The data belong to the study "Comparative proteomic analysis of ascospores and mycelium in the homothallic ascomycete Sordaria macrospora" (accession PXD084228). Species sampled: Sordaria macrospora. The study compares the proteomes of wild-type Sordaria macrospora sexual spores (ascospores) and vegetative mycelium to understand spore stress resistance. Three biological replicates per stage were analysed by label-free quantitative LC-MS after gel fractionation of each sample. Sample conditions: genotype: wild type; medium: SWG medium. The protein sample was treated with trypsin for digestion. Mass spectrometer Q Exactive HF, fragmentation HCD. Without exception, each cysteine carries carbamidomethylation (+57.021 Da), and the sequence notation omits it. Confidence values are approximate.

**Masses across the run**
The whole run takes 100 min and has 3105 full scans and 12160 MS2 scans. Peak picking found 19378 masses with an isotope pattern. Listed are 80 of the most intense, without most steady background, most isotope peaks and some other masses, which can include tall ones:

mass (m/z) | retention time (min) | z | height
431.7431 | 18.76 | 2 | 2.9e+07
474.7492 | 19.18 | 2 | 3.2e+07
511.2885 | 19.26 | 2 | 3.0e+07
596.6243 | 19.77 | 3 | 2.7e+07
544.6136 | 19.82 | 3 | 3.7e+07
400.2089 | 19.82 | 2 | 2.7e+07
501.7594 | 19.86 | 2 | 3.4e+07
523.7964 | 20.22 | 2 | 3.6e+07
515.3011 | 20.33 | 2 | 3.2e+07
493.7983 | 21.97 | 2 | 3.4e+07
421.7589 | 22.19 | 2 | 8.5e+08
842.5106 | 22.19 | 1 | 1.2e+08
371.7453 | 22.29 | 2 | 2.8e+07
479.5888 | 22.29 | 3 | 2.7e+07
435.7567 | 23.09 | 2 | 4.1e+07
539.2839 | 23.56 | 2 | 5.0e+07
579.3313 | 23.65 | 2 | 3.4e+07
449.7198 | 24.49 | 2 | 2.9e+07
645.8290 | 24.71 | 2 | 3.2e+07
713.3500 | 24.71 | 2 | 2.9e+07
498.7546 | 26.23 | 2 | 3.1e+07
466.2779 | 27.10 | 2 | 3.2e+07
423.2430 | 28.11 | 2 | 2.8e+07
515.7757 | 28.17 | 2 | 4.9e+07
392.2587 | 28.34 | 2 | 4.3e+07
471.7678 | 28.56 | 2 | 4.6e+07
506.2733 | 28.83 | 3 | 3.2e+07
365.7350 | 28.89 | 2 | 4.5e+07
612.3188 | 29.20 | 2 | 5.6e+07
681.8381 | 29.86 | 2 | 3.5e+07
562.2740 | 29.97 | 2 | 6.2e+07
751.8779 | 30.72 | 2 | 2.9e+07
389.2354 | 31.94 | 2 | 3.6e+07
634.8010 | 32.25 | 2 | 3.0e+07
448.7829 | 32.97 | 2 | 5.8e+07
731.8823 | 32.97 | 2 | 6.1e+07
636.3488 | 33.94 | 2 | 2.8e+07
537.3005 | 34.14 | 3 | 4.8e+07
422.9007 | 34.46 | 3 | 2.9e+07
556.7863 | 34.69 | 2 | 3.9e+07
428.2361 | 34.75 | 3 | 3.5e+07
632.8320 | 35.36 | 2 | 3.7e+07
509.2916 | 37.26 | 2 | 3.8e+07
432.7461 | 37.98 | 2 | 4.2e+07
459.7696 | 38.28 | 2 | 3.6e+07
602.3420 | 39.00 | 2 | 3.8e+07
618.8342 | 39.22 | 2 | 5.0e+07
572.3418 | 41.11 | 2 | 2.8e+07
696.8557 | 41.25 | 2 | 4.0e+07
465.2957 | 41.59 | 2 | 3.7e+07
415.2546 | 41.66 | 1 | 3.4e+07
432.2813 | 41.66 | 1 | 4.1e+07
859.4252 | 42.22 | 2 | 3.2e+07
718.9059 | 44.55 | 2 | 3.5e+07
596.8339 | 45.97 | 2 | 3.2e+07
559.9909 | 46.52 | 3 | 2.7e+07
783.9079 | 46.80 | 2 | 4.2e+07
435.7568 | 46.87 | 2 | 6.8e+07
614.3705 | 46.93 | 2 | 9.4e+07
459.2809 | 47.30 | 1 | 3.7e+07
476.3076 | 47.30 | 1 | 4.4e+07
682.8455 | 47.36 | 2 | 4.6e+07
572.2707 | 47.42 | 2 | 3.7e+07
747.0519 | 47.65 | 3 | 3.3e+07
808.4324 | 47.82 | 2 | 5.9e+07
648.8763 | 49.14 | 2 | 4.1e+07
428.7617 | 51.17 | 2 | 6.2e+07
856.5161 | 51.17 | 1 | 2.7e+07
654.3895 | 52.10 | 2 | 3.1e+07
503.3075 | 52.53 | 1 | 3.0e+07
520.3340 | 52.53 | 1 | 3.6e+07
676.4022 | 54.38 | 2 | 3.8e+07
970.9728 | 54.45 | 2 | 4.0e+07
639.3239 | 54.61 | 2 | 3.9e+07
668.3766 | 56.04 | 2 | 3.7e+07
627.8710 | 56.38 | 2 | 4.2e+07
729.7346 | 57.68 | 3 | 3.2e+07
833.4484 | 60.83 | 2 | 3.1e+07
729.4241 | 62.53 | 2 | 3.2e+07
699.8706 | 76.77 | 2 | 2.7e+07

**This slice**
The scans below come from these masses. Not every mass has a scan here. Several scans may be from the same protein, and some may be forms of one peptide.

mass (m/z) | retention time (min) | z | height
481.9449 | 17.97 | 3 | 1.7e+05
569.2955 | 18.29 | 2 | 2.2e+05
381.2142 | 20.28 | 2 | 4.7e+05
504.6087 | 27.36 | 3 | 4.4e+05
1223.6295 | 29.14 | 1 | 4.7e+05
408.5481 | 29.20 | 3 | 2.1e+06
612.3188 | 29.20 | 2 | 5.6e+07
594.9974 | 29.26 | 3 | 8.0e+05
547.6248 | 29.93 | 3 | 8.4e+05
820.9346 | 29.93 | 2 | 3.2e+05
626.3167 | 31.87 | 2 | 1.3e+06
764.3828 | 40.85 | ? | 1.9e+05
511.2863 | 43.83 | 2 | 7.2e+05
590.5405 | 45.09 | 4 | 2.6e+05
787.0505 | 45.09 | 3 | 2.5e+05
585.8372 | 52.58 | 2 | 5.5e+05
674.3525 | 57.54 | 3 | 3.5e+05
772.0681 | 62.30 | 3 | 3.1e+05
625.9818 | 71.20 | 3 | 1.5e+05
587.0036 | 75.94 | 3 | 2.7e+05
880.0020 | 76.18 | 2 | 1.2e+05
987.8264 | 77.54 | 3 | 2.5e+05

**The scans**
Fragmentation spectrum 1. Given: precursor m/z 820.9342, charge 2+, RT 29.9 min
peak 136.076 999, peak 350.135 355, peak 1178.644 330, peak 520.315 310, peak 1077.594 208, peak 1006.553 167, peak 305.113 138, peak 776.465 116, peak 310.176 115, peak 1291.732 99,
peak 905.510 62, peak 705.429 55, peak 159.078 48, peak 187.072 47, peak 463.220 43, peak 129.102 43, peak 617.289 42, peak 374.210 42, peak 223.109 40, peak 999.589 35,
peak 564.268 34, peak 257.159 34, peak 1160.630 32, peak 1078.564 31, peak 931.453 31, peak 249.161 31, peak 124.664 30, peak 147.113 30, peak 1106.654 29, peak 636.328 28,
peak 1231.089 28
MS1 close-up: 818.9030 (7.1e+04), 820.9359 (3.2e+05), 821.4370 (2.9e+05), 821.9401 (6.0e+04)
Putative peptide: DAYLTATEAGKPLYK 99%
What each peak is:
- 129.102: y1-H2O
- 136.076: immonium Y
- 147.113: y1
- 159.078: a2
- 187.072: b2
- 257.159: int(AGK)
- 310.176: y2
- 350.135: b3
- 374.210: int(PLY)
- 463.220: b4
- 520.315: y4
- 564.268: b5
- 617.289: b6-H2O
- 705.429: y6
- 776.465: y7
- 905.510: y8
- 1006.553: y9
- 1077.594: y10
- 1160.630: y11-H2O
- 1178.644: y11
- 1291.732: y12

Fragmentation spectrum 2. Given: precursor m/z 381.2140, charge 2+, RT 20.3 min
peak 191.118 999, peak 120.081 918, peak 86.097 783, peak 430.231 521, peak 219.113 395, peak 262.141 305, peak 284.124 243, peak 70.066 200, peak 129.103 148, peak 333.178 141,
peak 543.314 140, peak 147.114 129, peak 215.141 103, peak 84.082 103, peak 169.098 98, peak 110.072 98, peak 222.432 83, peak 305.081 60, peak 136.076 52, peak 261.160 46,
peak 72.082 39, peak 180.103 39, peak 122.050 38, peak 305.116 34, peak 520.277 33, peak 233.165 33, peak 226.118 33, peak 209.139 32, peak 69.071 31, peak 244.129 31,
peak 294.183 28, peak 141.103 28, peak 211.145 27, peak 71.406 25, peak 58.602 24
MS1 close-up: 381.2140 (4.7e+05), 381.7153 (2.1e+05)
Putative peptide: AFLPADK 99%
What each peak is:
- 70.066: immonium P
- 84.082: immonium K-NH3
- 86.097: immonium L/I
- 120.081: immonium F
- 129.103: y1-H2O
- 141.103: int(PA-CO)
- 147.114: y1
- 169.098: int(PA)
- 191.118: a2
- 211.145: int(LP)
- 219.113: b2
- 233.165: int(FL-CO)
- 244.129: y2-H2O
- 261.160: int(FL)
- 262.141: y2
- 284.124: int(PAD)
- 333.178: y3
- 430.231: y4
- 543.314: y5

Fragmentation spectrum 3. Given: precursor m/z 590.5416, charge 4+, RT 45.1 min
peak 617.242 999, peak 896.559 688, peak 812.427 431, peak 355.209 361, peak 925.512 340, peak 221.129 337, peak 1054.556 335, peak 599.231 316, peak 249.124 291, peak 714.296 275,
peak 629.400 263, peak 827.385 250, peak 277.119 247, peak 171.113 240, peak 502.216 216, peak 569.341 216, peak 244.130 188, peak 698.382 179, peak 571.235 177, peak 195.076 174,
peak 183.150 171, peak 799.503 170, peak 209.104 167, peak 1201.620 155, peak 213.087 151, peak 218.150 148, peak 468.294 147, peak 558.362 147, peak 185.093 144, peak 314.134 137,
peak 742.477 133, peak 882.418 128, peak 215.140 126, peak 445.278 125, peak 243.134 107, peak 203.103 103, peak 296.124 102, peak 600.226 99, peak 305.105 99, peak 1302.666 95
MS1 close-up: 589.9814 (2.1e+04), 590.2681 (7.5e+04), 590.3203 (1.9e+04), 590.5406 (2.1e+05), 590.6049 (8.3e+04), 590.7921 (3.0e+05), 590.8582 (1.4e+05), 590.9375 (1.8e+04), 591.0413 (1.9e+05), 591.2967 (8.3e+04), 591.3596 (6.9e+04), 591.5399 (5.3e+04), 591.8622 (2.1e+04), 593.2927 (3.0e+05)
Putative peptide: KDEEDPIETTFELNETLHAK 99%
What each peak is:
- 185.093: int(DP-CO)
- 203.103: int(TT)
- 209.104: int(HA)
- 213.087: int(DP)
- 215.140: int(TL)
- 218.150: y2
- 221.129: int(TF-CO)
- 243.134: int(IE)
- 244.130: b2
- 249.124: int(TF)
- 277.119: int(FE)
- 355.209: y3
- 468.294: y4
- 502.216: b4
- 569.341: y5
- 599.231: b5-H2O
- 617.242: b5
- 698.382: y6
- 714.296: b6
- 812.427: y7
- 827.385: b7
- 925.512: y8
- 1054.556: y9
- 1201.620: y10
- 1302.666: y11

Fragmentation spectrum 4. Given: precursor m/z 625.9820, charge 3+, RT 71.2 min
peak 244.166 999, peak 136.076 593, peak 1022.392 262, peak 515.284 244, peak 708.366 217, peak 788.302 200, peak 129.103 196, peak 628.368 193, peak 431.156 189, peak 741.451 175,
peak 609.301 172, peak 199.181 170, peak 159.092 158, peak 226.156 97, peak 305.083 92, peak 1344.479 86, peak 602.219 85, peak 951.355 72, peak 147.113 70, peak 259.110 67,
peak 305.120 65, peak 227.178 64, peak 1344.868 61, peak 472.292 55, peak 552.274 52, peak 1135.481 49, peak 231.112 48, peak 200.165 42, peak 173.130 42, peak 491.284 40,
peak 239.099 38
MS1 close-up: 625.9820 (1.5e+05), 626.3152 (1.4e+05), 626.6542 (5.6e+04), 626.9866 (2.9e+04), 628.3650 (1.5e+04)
Putative peptide: GHEDYWYAILIGVDPK 99%
What each peak is:
- 129.103: y1-H2O
- 136.076: immonium Y
- 147.113: y1
- 159.092: immonium W
- 226.156: y2-H2O
- 244.166: y2
- 515.284: y5
- 602.219: b5
- 628.368: y6
- 741.451: y7
- 788.302: b6
- 951.355: b7
- 1022.392: b8
- 1135.481: b9

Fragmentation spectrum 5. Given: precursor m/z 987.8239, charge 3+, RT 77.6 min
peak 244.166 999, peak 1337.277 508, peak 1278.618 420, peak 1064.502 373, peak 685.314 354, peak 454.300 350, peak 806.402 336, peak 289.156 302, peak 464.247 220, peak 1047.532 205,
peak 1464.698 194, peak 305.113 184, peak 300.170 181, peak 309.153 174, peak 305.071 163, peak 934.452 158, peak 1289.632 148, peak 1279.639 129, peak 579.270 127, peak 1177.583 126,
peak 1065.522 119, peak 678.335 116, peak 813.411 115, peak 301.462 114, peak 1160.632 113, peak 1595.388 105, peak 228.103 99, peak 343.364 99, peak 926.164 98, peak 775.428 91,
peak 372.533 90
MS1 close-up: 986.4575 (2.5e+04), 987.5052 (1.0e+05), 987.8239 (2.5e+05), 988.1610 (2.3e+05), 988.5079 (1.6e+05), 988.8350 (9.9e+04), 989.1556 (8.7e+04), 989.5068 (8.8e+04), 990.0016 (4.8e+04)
Putative peptide: LWVDEGLPTESGNVWTIECGTYPIPK 90%
What each peak is:
- 244.166: y2
- 300.170: b2
- 454.300: y4
- 775.428: y7
- 813.411: b7
- 1064.502: y9
- 1177.583: y10
- 1278.618: y11
- 1464.698: y12

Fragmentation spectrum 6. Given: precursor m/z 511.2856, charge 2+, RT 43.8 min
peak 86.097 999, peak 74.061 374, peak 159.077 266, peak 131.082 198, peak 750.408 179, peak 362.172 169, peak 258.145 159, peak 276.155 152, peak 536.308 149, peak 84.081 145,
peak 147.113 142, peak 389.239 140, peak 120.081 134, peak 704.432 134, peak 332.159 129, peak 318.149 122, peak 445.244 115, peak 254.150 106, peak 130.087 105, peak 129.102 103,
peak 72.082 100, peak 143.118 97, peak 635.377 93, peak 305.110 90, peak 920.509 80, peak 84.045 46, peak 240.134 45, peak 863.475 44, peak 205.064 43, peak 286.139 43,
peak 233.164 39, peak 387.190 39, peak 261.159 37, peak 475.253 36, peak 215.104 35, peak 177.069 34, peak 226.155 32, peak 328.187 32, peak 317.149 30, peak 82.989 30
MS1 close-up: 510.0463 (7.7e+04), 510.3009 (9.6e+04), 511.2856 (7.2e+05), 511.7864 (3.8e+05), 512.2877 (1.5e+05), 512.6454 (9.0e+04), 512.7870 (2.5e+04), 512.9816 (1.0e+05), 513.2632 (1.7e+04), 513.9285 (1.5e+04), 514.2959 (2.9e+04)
Putative peptide: TGLDVFIEK 99%
What each peak is:
- 72.082: immonium V
- 74.061: a1
- 84.045: immonium E-H2O
- 84.081: immonium K-NH3
- 86.097: immonium L/I
- 120.081: immonium F
- 129.102: y1-H2O
- 130.087: y1-NH3
- 131.082: a2
- 147.113: y1
- 159.077: b2
- 215.104: int(DV)
- 233.164: int(FI-CO)
- 254.150: b3-H2O
- 258.145: y2-H2O
- 261.159: int(FI)
- 276.155: y2
- 286.139: int(GLD)
- 328.187: int(LDV)
- 362.172: int(DVF)
- 387.190: b4
- 389.239: y3
- 475.253: int(LDVF)
- 536.308: y4
- 635.377: y5
- 750.408: y6
- 920.509: y8

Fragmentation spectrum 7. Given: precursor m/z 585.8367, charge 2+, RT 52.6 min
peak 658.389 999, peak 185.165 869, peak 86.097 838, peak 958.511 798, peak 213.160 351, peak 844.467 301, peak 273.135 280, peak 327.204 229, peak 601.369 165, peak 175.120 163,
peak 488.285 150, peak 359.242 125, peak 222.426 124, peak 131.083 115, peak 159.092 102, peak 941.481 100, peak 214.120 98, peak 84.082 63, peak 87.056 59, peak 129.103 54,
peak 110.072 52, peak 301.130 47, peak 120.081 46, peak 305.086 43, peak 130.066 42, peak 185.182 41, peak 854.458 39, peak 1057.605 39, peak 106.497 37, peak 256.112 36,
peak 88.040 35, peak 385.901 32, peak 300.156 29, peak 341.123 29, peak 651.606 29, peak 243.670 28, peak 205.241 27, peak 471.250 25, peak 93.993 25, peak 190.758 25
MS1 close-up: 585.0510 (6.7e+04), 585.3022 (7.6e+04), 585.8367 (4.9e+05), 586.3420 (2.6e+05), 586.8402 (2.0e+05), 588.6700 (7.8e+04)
Putative peptide: LVNWGLELAR 99%
What each peak is:
- 86.097: immonium L/I
- 87.056: immonium N
- 159.092: immonium W
- 175.120: y1
- 185.165: a2
- 213.160: b2
- 214.120: int(VN)
- 273.135: int(NW-CO)
- 300.156: int(GLE)
- 301.130: int(NW)
- 327.204: b3
- 359.242: y3
- 488.285: y4
- 601.369: y5
- 658.389: y6
- 844.467: y7
- 941.481: y8-NH3
- 958.511: y8

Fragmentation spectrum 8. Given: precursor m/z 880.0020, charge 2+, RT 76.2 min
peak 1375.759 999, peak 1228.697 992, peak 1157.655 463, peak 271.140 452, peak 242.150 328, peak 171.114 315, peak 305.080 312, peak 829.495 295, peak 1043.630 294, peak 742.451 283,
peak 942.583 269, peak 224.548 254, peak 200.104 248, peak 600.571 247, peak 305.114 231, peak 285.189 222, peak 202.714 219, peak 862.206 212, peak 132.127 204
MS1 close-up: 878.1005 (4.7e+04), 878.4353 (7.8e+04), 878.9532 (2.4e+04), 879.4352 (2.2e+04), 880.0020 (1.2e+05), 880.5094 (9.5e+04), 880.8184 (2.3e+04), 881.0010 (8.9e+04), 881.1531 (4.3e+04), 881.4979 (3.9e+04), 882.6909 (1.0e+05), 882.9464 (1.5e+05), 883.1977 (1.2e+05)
Putative peptide: IGAAAFANTLSPLIFPR 99%
What each peak is:
- 171.114: b2
- 200.104: int(GAA)
- 242.150: b3
- 271.140: int(GAAA)
- 742.451: y6
- 829.495: y7
- 942.583: y8
- 1043.630: y9
- 1157.655: y10
- 1228.697: y11
- 1375.759: y12

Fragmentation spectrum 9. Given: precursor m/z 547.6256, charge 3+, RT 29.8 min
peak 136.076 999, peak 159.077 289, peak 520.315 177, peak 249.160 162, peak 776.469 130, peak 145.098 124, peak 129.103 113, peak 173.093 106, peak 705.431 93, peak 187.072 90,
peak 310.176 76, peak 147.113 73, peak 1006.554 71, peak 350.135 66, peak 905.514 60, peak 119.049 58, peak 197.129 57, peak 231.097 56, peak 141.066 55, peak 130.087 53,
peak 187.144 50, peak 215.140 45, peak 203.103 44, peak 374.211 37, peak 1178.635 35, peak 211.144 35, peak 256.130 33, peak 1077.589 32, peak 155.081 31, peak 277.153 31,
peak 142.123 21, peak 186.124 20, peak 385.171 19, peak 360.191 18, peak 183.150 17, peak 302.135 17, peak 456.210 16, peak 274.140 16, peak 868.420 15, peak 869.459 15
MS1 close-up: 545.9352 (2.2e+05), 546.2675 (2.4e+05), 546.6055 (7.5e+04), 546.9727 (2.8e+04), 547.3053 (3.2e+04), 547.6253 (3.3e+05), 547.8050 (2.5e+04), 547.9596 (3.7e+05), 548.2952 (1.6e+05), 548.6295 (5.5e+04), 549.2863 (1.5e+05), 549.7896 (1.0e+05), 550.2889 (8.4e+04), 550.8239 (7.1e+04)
The same neutral mass as scan 1, in a different charge state and at about the same time. Shared peaks include that scan's y2, y4, y6, y7, y8, y9, y10 and y11.
Putative peptide: DAYLTATEAGKPLYK 99%
What each peak is:
- 129.103: y1-H2O
- 130.087: y1-NH3
- 136.076: immonium Y
- 145.098: int(TA-CO)
- 147.113: y1
- 155.081: int(TA-H2O)
- 159.077: a2
- 173.093: int(TA)
- 183.150: int(PL-CO)
- 186.124: int(GK)
- 187.072: b2
- 187.144: int(LT-CO)
- 197.129: int(LT-H2O)
- 203.103: int(TE-CO)
- 211.144: int(PL)
- 215.140: int(LT)
- 231.097: int(TE)
- 249.160: int(YL-CO)
- 256.130: int(TAT-H2O)
- 274.140: int(TAT)
- 277.153: int(YL)
- 302.135: int(ATE)
- 310.176: y2
- 350.135: b3
- 520.315: y4
- 705.431: y6
- 776.469: y7
- 905.514: y8
- 1006.554: y9
- 1077.589: y10
- 1178.635: y11

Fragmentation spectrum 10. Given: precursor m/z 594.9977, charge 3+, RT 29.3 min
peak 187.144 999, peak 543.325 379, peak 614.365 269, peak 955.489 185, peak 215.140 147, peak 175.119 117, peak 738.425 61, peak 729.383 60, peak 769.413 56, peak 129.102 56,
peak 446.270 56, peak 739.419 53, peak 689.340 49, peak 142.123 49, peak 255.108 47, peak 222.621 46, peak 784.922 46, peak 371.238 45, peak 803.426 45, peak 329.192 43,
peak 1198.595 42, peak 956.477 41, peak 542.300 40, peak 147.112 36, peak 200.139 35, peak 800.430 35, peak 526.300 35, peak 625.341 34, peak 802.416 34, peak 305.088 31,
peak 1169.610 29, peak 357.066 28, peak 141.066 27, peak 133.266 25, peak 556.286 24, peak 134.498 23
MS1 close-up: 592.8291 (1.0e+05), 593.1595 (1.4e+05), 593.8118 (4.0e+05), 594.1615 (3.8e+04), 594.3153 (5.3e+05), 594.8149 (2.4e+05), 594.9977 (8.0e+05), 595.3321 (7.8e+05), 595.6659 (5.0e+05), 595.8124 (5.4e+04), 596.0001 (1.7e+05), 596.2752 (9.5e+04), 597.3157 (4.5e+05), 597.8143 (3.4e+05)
Putative peptide: TITLRPATEADAPSIAR 99%
What each peak is:
- 175.119: y1
- 187.144: a2
- 215.140: b2
- 371.238: int(TLR)
- 446.270: y4
- 526.300: y5-NH3
- 543.325: y5
- 614.365: y6
- 729.383: y7
- 769.413: b15^2+
- 784.922: y15^2+
- 800.430: y8
- 1169.610: b11
- 1198.595: y12

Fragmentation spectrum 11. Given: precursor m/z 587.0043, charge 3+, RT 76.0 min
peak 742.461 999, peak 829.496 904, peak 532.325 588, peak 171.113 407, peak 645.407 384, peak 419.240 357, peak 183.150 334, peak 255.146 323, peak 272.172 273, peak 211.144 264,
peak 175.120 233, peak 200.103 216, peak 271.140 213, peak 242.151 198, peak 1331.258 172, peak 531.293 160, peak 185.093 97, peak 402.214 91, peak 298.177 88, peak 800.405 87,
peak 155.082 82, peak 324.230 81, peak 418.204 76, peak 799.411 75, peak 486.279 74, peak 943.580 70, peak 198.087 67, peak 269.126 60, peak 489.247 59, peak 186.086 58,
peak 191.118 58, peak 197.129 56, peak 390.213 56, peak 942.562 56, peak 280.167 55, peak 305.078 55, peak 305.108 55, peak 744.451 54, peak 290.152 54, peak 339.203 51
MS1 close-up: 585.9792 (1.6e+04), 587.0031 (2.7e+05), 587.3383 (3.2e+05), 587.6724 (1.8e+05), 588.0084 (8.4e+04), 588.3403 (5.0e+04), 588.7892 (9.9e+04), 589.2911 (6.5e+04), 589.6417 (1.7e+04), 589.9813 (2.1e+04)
Same neutral mass as scan 8, in a different charge state and at about the same time. Recurring here: scan 8's b2, b3, y6 and y7.
Putative peptide: IGAAAFANTLSPLIFPR 99%
What each peak is:
- 171.113: b2
- 175.120: y1
- 183.150: int(PL-CO)
- 185.093: int(SP)
- 186.086: int(AN)
- 200.103: int(GAA)
- 211.144: int(PL)
- 242.151: b3
- 255.146: y2-NH3
- 271.140: int(GAAA)
- 272.172: y2
- 280.167: int(LSP-H2O)
- 290.152: int(AAF)
- 298.177: int(LSP)
- 324.230: int(PLI)
- 402.214: y3-NH3
- 419.240: y3
- 531.293: b6
- 532.325: y4
- 645.407: y5
- 742.461: y6
- 799.411: b9-H2O
- 829.496: y7

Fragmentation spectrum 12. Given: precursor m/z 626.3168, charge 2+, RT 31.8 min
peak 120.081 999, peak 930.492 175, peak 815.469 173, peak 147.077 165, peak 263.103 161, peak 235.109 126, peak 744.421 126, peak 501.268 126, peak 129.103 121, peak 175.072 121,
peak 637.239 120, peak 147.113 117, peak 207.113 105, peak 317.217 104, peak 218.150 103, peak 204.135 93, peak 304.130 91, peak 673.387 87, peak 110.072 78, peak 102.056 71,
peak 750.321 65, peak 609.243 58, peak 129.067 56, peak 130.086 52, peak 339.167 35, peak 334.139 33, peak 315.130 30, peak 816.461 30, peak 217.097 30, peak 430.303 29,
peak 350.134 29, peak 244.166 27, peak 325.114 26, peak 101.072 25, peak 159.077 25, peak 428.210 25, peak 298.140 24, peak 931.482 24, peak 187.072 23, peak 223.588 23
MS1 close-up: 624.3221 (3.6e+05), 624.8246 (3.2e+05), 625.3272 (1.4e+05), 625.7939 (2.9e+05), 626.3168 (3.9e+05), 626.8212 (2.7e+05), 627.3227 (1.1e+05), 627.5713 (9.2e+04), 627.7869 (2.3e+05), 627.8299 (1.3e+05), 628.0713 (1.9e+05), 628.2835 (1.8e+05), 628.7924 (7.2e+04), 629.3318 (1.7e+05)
Putative peptide: SSFDAAS(fo)QIVAK 90%
What each peak is:
- 101.072: immonium Q
- 120.081: immonium F
- 129.103: y1-H2O
- 130.086: y1-NH3
- 147.077: a2
- 147.113: y1
- 159.077: int(DA-CO)
- 175.072: b2
- 187.072: int(DA)
- 207.113: int(SF-CO)
- 217.097: int(SF-H2O)
- 218.150: y2
- 235.109: int(SF)
- 263.103: int(FD)
- 304.130: b3-H2O
- 315.130: int(AS(fo)Q)
- 317.217: y3
- 334.139: int(FDA)
- 350.134: int(SFD)
- 430.303: y4
- 673.387: y6
- 744.421: y7
- 815.469: y8
- 930.492: y9

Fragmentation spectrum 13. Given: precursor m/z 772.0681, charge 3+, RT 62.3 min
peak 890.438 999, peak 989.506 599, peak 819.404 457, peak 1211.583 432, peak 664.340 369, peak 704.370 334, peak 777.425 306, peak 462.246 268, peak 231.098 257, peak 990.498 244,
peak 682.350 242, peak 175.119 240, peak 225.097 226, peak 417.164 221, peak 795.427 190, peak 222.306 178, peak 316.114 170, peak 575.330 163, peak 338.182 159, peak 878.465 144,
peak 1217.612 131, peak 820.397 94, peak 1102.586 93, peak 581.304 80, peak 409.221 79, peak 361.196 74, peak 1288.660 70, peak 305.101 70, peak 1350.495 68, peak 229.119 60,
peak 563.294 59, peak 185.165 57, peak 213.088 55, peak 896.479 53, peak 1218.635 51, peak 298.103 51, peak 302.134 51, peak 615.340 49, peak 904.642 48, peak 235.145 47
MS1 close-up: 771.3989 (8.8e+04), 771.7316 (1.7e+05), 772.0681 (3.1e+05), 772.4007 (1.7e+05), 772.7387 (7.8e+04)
Putative peptide: SHLATATITEADLVADEITWR picked at isotope +1 99%
What each peak is:
- 175.119: y1
- 213.088: int(TE-H2O)
- 225.097: b2
- 229.119: int(DL)
- 231.098: int(TE)
- 298.103: int(EAD-H2O)
- 302.134: int(TEA)
- 316.114: int(EAD)
- 338.182: b3
- 361.196: y2
- 409.221: b4
- 417.164: int(TEAD)
- 462.246: y3
- 563.294: b6-H2O
- 575.330: y4
- 581.304: b6
- 664.340: b7-H2O
- 682.350: b7
- 704.370: y5
- 777.425: b8-H2O
- 795.427: b8
- 819.404: y6
- 878.465: b9-H2O
- 890.438: y7
- 896.479: b9
- 989.506: y8
- 1102.586: y9
- 1211.583: b12
- 1217.612: y10
- 1288.660: y11

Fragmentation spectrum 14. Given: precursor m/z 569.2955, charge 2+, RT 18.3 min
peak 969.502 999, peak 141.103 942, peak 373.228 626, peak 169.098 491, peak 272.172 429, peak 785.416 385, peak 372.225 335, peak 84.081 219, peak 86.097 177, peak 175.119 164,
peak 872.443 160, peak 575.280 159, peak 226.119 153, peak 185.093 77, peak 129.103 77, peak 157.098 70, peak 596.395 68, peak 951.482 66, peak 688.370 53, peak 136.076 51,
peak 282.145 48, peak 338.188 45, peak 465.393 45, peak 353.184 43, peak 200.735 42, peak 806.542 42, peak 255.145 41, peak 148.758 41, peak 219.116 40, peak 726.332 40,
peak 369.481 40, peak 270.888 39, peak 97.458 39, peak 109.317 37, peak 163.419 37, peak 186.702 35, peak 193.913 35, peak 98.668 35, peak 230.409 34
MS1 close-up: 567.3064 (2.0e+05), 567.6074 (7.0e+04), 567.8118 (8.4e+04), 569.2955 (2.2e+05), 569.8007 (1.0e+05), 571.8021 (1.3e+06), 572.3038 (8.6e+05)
Putative peptide: APPSPISSEPR 90%
What each peak is:
- 86.097: immonium L/I
- 141.103: a2
- 157.098: int(PS-CO)
- 169.098: b2
- 175.119: y1
- 185.093: int(PS)
- 255.145: y2-NH3
- 272.172: y2
- 282.145: int(PPS)
- 353.184: b4
- 575.280: y5
- 688.370: y6
- 785.416: y7
- 872.443: y8
- 951.482: y9-H2O
- 969.502: y9

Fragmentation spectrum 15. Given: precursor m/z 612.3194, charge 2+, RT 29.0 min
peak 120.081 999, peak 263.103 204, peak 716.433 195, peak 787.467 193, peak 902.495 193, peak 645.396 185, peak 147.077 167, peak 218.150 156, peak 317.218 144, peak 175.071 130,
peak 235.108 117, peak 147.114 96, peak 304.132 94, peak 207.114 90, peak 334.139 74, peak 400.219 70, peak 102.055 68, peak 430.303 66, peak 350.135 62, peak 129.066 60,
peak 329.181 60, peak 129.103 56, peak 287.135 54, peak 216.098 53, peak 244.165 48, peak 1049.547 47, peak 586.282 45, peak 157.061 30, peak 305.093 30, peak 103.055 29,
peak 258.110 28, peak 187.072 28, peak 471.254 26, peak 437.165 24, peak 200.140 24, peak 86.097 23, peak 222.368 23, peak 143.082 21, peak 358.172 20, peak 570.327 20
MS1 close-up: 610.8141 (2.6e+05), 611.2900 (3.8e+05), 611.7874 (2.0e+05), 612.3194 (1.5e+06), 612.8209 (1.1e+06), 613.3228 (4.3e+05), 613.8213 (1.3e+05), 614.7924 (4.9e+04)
Against scan 12, this peptide measures about 27.99 Da lighter. Recurring here: that scan's b2, y1, y2, y3 and y4. Shifted by that mass: that scan's y6 to 645.396, y7 to 716.433, y8 to 787.467, y9 to 902.495.
Putative peptide: SSFDAASQIVAK 99%
What each peak is:
- 86.097: immonium L/I
- 120.081: immonium F
- 129.103: y1-H2O
- 143.082: int(AA)
- 147.077: a2
- 147.114: y1
- 157.061: b2-H2O
- 175.071: b2
- 187.072: int(DA)
- 200.140: y2-H2O
- 207.114: int(SF-CO)
- 216.098: int(SQ)
- 218.150: y2
- 235.108: int(SF)
- 258.110: int(DAA)
- 263.103: int(FD)
- 287.135: int(ASQ)
- 304.132: b3-H2O
- 317.218: y3
- 329.181: int(SQI)
- 334.139: int(FDA)
- 350.135: int(SFD)
- 358.172: int(AASQ)
- 400.219: int(ASQI)
- 430.303: y4
- 437.165: b4
- 645.396: y6
- 716.433: y7
- 787.467: y8
- 902.495: y9

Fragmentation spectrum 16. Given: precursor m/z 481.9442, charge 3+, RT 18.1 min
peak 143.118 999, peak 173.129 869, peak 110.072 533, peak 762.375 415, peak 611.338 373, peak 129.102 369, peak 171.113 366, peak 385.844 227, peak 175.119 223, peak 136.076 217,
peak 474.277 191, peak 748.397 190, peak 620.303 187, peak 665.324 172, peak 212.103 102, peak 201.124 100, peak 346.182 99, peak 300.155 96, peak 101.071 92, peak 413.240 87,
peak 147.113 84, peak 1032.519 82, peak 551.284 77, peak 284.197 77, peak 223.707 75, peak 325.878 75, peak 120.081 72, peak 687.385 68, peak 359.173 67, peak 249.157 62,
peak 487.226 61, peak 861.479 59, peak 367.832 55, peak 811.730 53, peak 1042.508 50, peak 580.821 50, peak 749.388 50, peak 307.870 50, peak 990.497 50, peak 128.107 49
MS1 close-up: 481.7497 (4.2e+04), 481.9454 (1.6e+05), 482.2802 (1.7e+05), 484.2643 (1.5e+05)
Putative peptide: GIIGLEIHHGNRK 99%
What each peak is:
- 110.072: immonium H
- 129.102: y1-H2O
- 143.118: a2
- 147.113: y1
- 171.113: b2
- 284.197: b3
- 300.155: int(GLE)
- 413.240: int(IGLE)
- 474.277: y4
- 580.821: y10^2+
- 611.338: y5
- 748.397: y6
- 861.479: y7

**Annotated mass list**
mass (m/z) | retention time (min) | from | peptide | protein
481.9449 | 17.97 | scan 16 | GIIGLEIHHGNRK | Large ribosomal subunit protein uL6 alpha-beta domain-containing protein (A0A8S9A2S4)
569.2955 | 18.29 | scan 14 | APPSPISSEPR | Rhodanese domain-containing protein (A0A8S8ZGU9)
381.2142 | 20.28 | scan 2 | AFLPADK | Rhodanese domain-containing protein (A0A8S8ZGU9)
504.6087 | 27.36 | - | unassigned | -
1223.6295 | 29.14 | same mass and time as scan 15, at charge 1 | SSFDAASQIVAK | ADP/ATP translocase (A0A8S8ZKH8)
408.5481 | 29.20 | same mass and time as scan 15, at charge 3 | SSFDAASQIVAK | ADP/ATP translocase (A0A8S8ZKH8)
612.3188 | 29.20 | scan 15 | SSFDAASQIVAK | ADP/ATP translocase (A0A8S8ZKH8)
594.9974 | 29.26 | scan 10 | TITLRPATEADAPSIAR | N-acetyltransferase domain-containing protein (A0A8S8ZBA3)
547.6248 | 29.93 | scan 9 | DAYLTATEAGKPLYK | N-acetyltransferase domain-containing protein (A0A8S8ZBA3)
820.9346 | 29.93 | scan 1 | DAYLTATEAGKPLYK | N-acetyltransferase domain-containing protein (A0A8S8ZBA3)
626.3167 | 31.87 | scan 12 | SSFDAAS(fo)QIVAK | ADP/ATP translocase (A0A8S8ZKH8)
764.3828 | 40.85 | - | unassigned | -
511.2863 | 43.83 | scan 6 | TGLDVFIEK | Rhodanese domain-containing protein (A0A8S8ZGU9)
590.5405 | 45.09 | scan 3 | KDEEDPIETTFELNETLHAK | Prefoldin subunit 3 (A0A8S9A2M7)
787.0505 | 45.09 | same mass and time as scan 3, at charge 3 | KDEEDPIETTFELNETLHAK | Prefoldin subunit 3 (A0A8S9A2M7)
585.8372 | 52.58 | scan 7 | LVNWGLELAR | N-acetyltransferase domain-containing protein (A0A8S8ZBA3)
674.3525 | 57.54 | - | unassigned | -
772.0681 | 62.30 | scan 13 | SHLATATITEADLVADEITWR picked at isotope +1 | N-acetyltransferase domain-containing protein (A0A8S8ZBA3)
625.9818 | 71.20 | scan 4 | GHEDYWYAILIGVDPK | N-acetyltransferase domain-containing protein (A0A8S8ZBA3)
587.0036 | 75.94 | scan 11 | IGAAAFANTLSPLIFPR | N-acetyltransferase domain-containing protein (A0A8S8ZBA3)
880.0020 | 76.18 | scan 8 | IGAAAFANTLSPLIFPR | N-acetyltransferase domain-containing protein (A0A8S8ZBA3)
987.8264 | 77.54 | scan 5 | LWVDEGLPTESGNVWTIECGTYPIPK | Rhodanese domain-containing protein (A0A8S8ZGU9)

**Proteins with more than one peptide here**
- Scans 1, 4, 7, 8, 9, 10, 11 and 13: 6 peptides of N-acetyltransferase domain-containing protein (SMACR_08520, A0A8S8ZBA3). These scans cover residues 2-56, 136-151, 161-170 and 175-189 of its 218 residues.
- Scans 2, 5, 6 and 14: 4 peptides of Rhodanese domain-containing protein (SMACR_07393, A0A8S8ZGU9). These scans cover residues 44-54, 72-80, 161-186 and 258-264 of its 333 residues.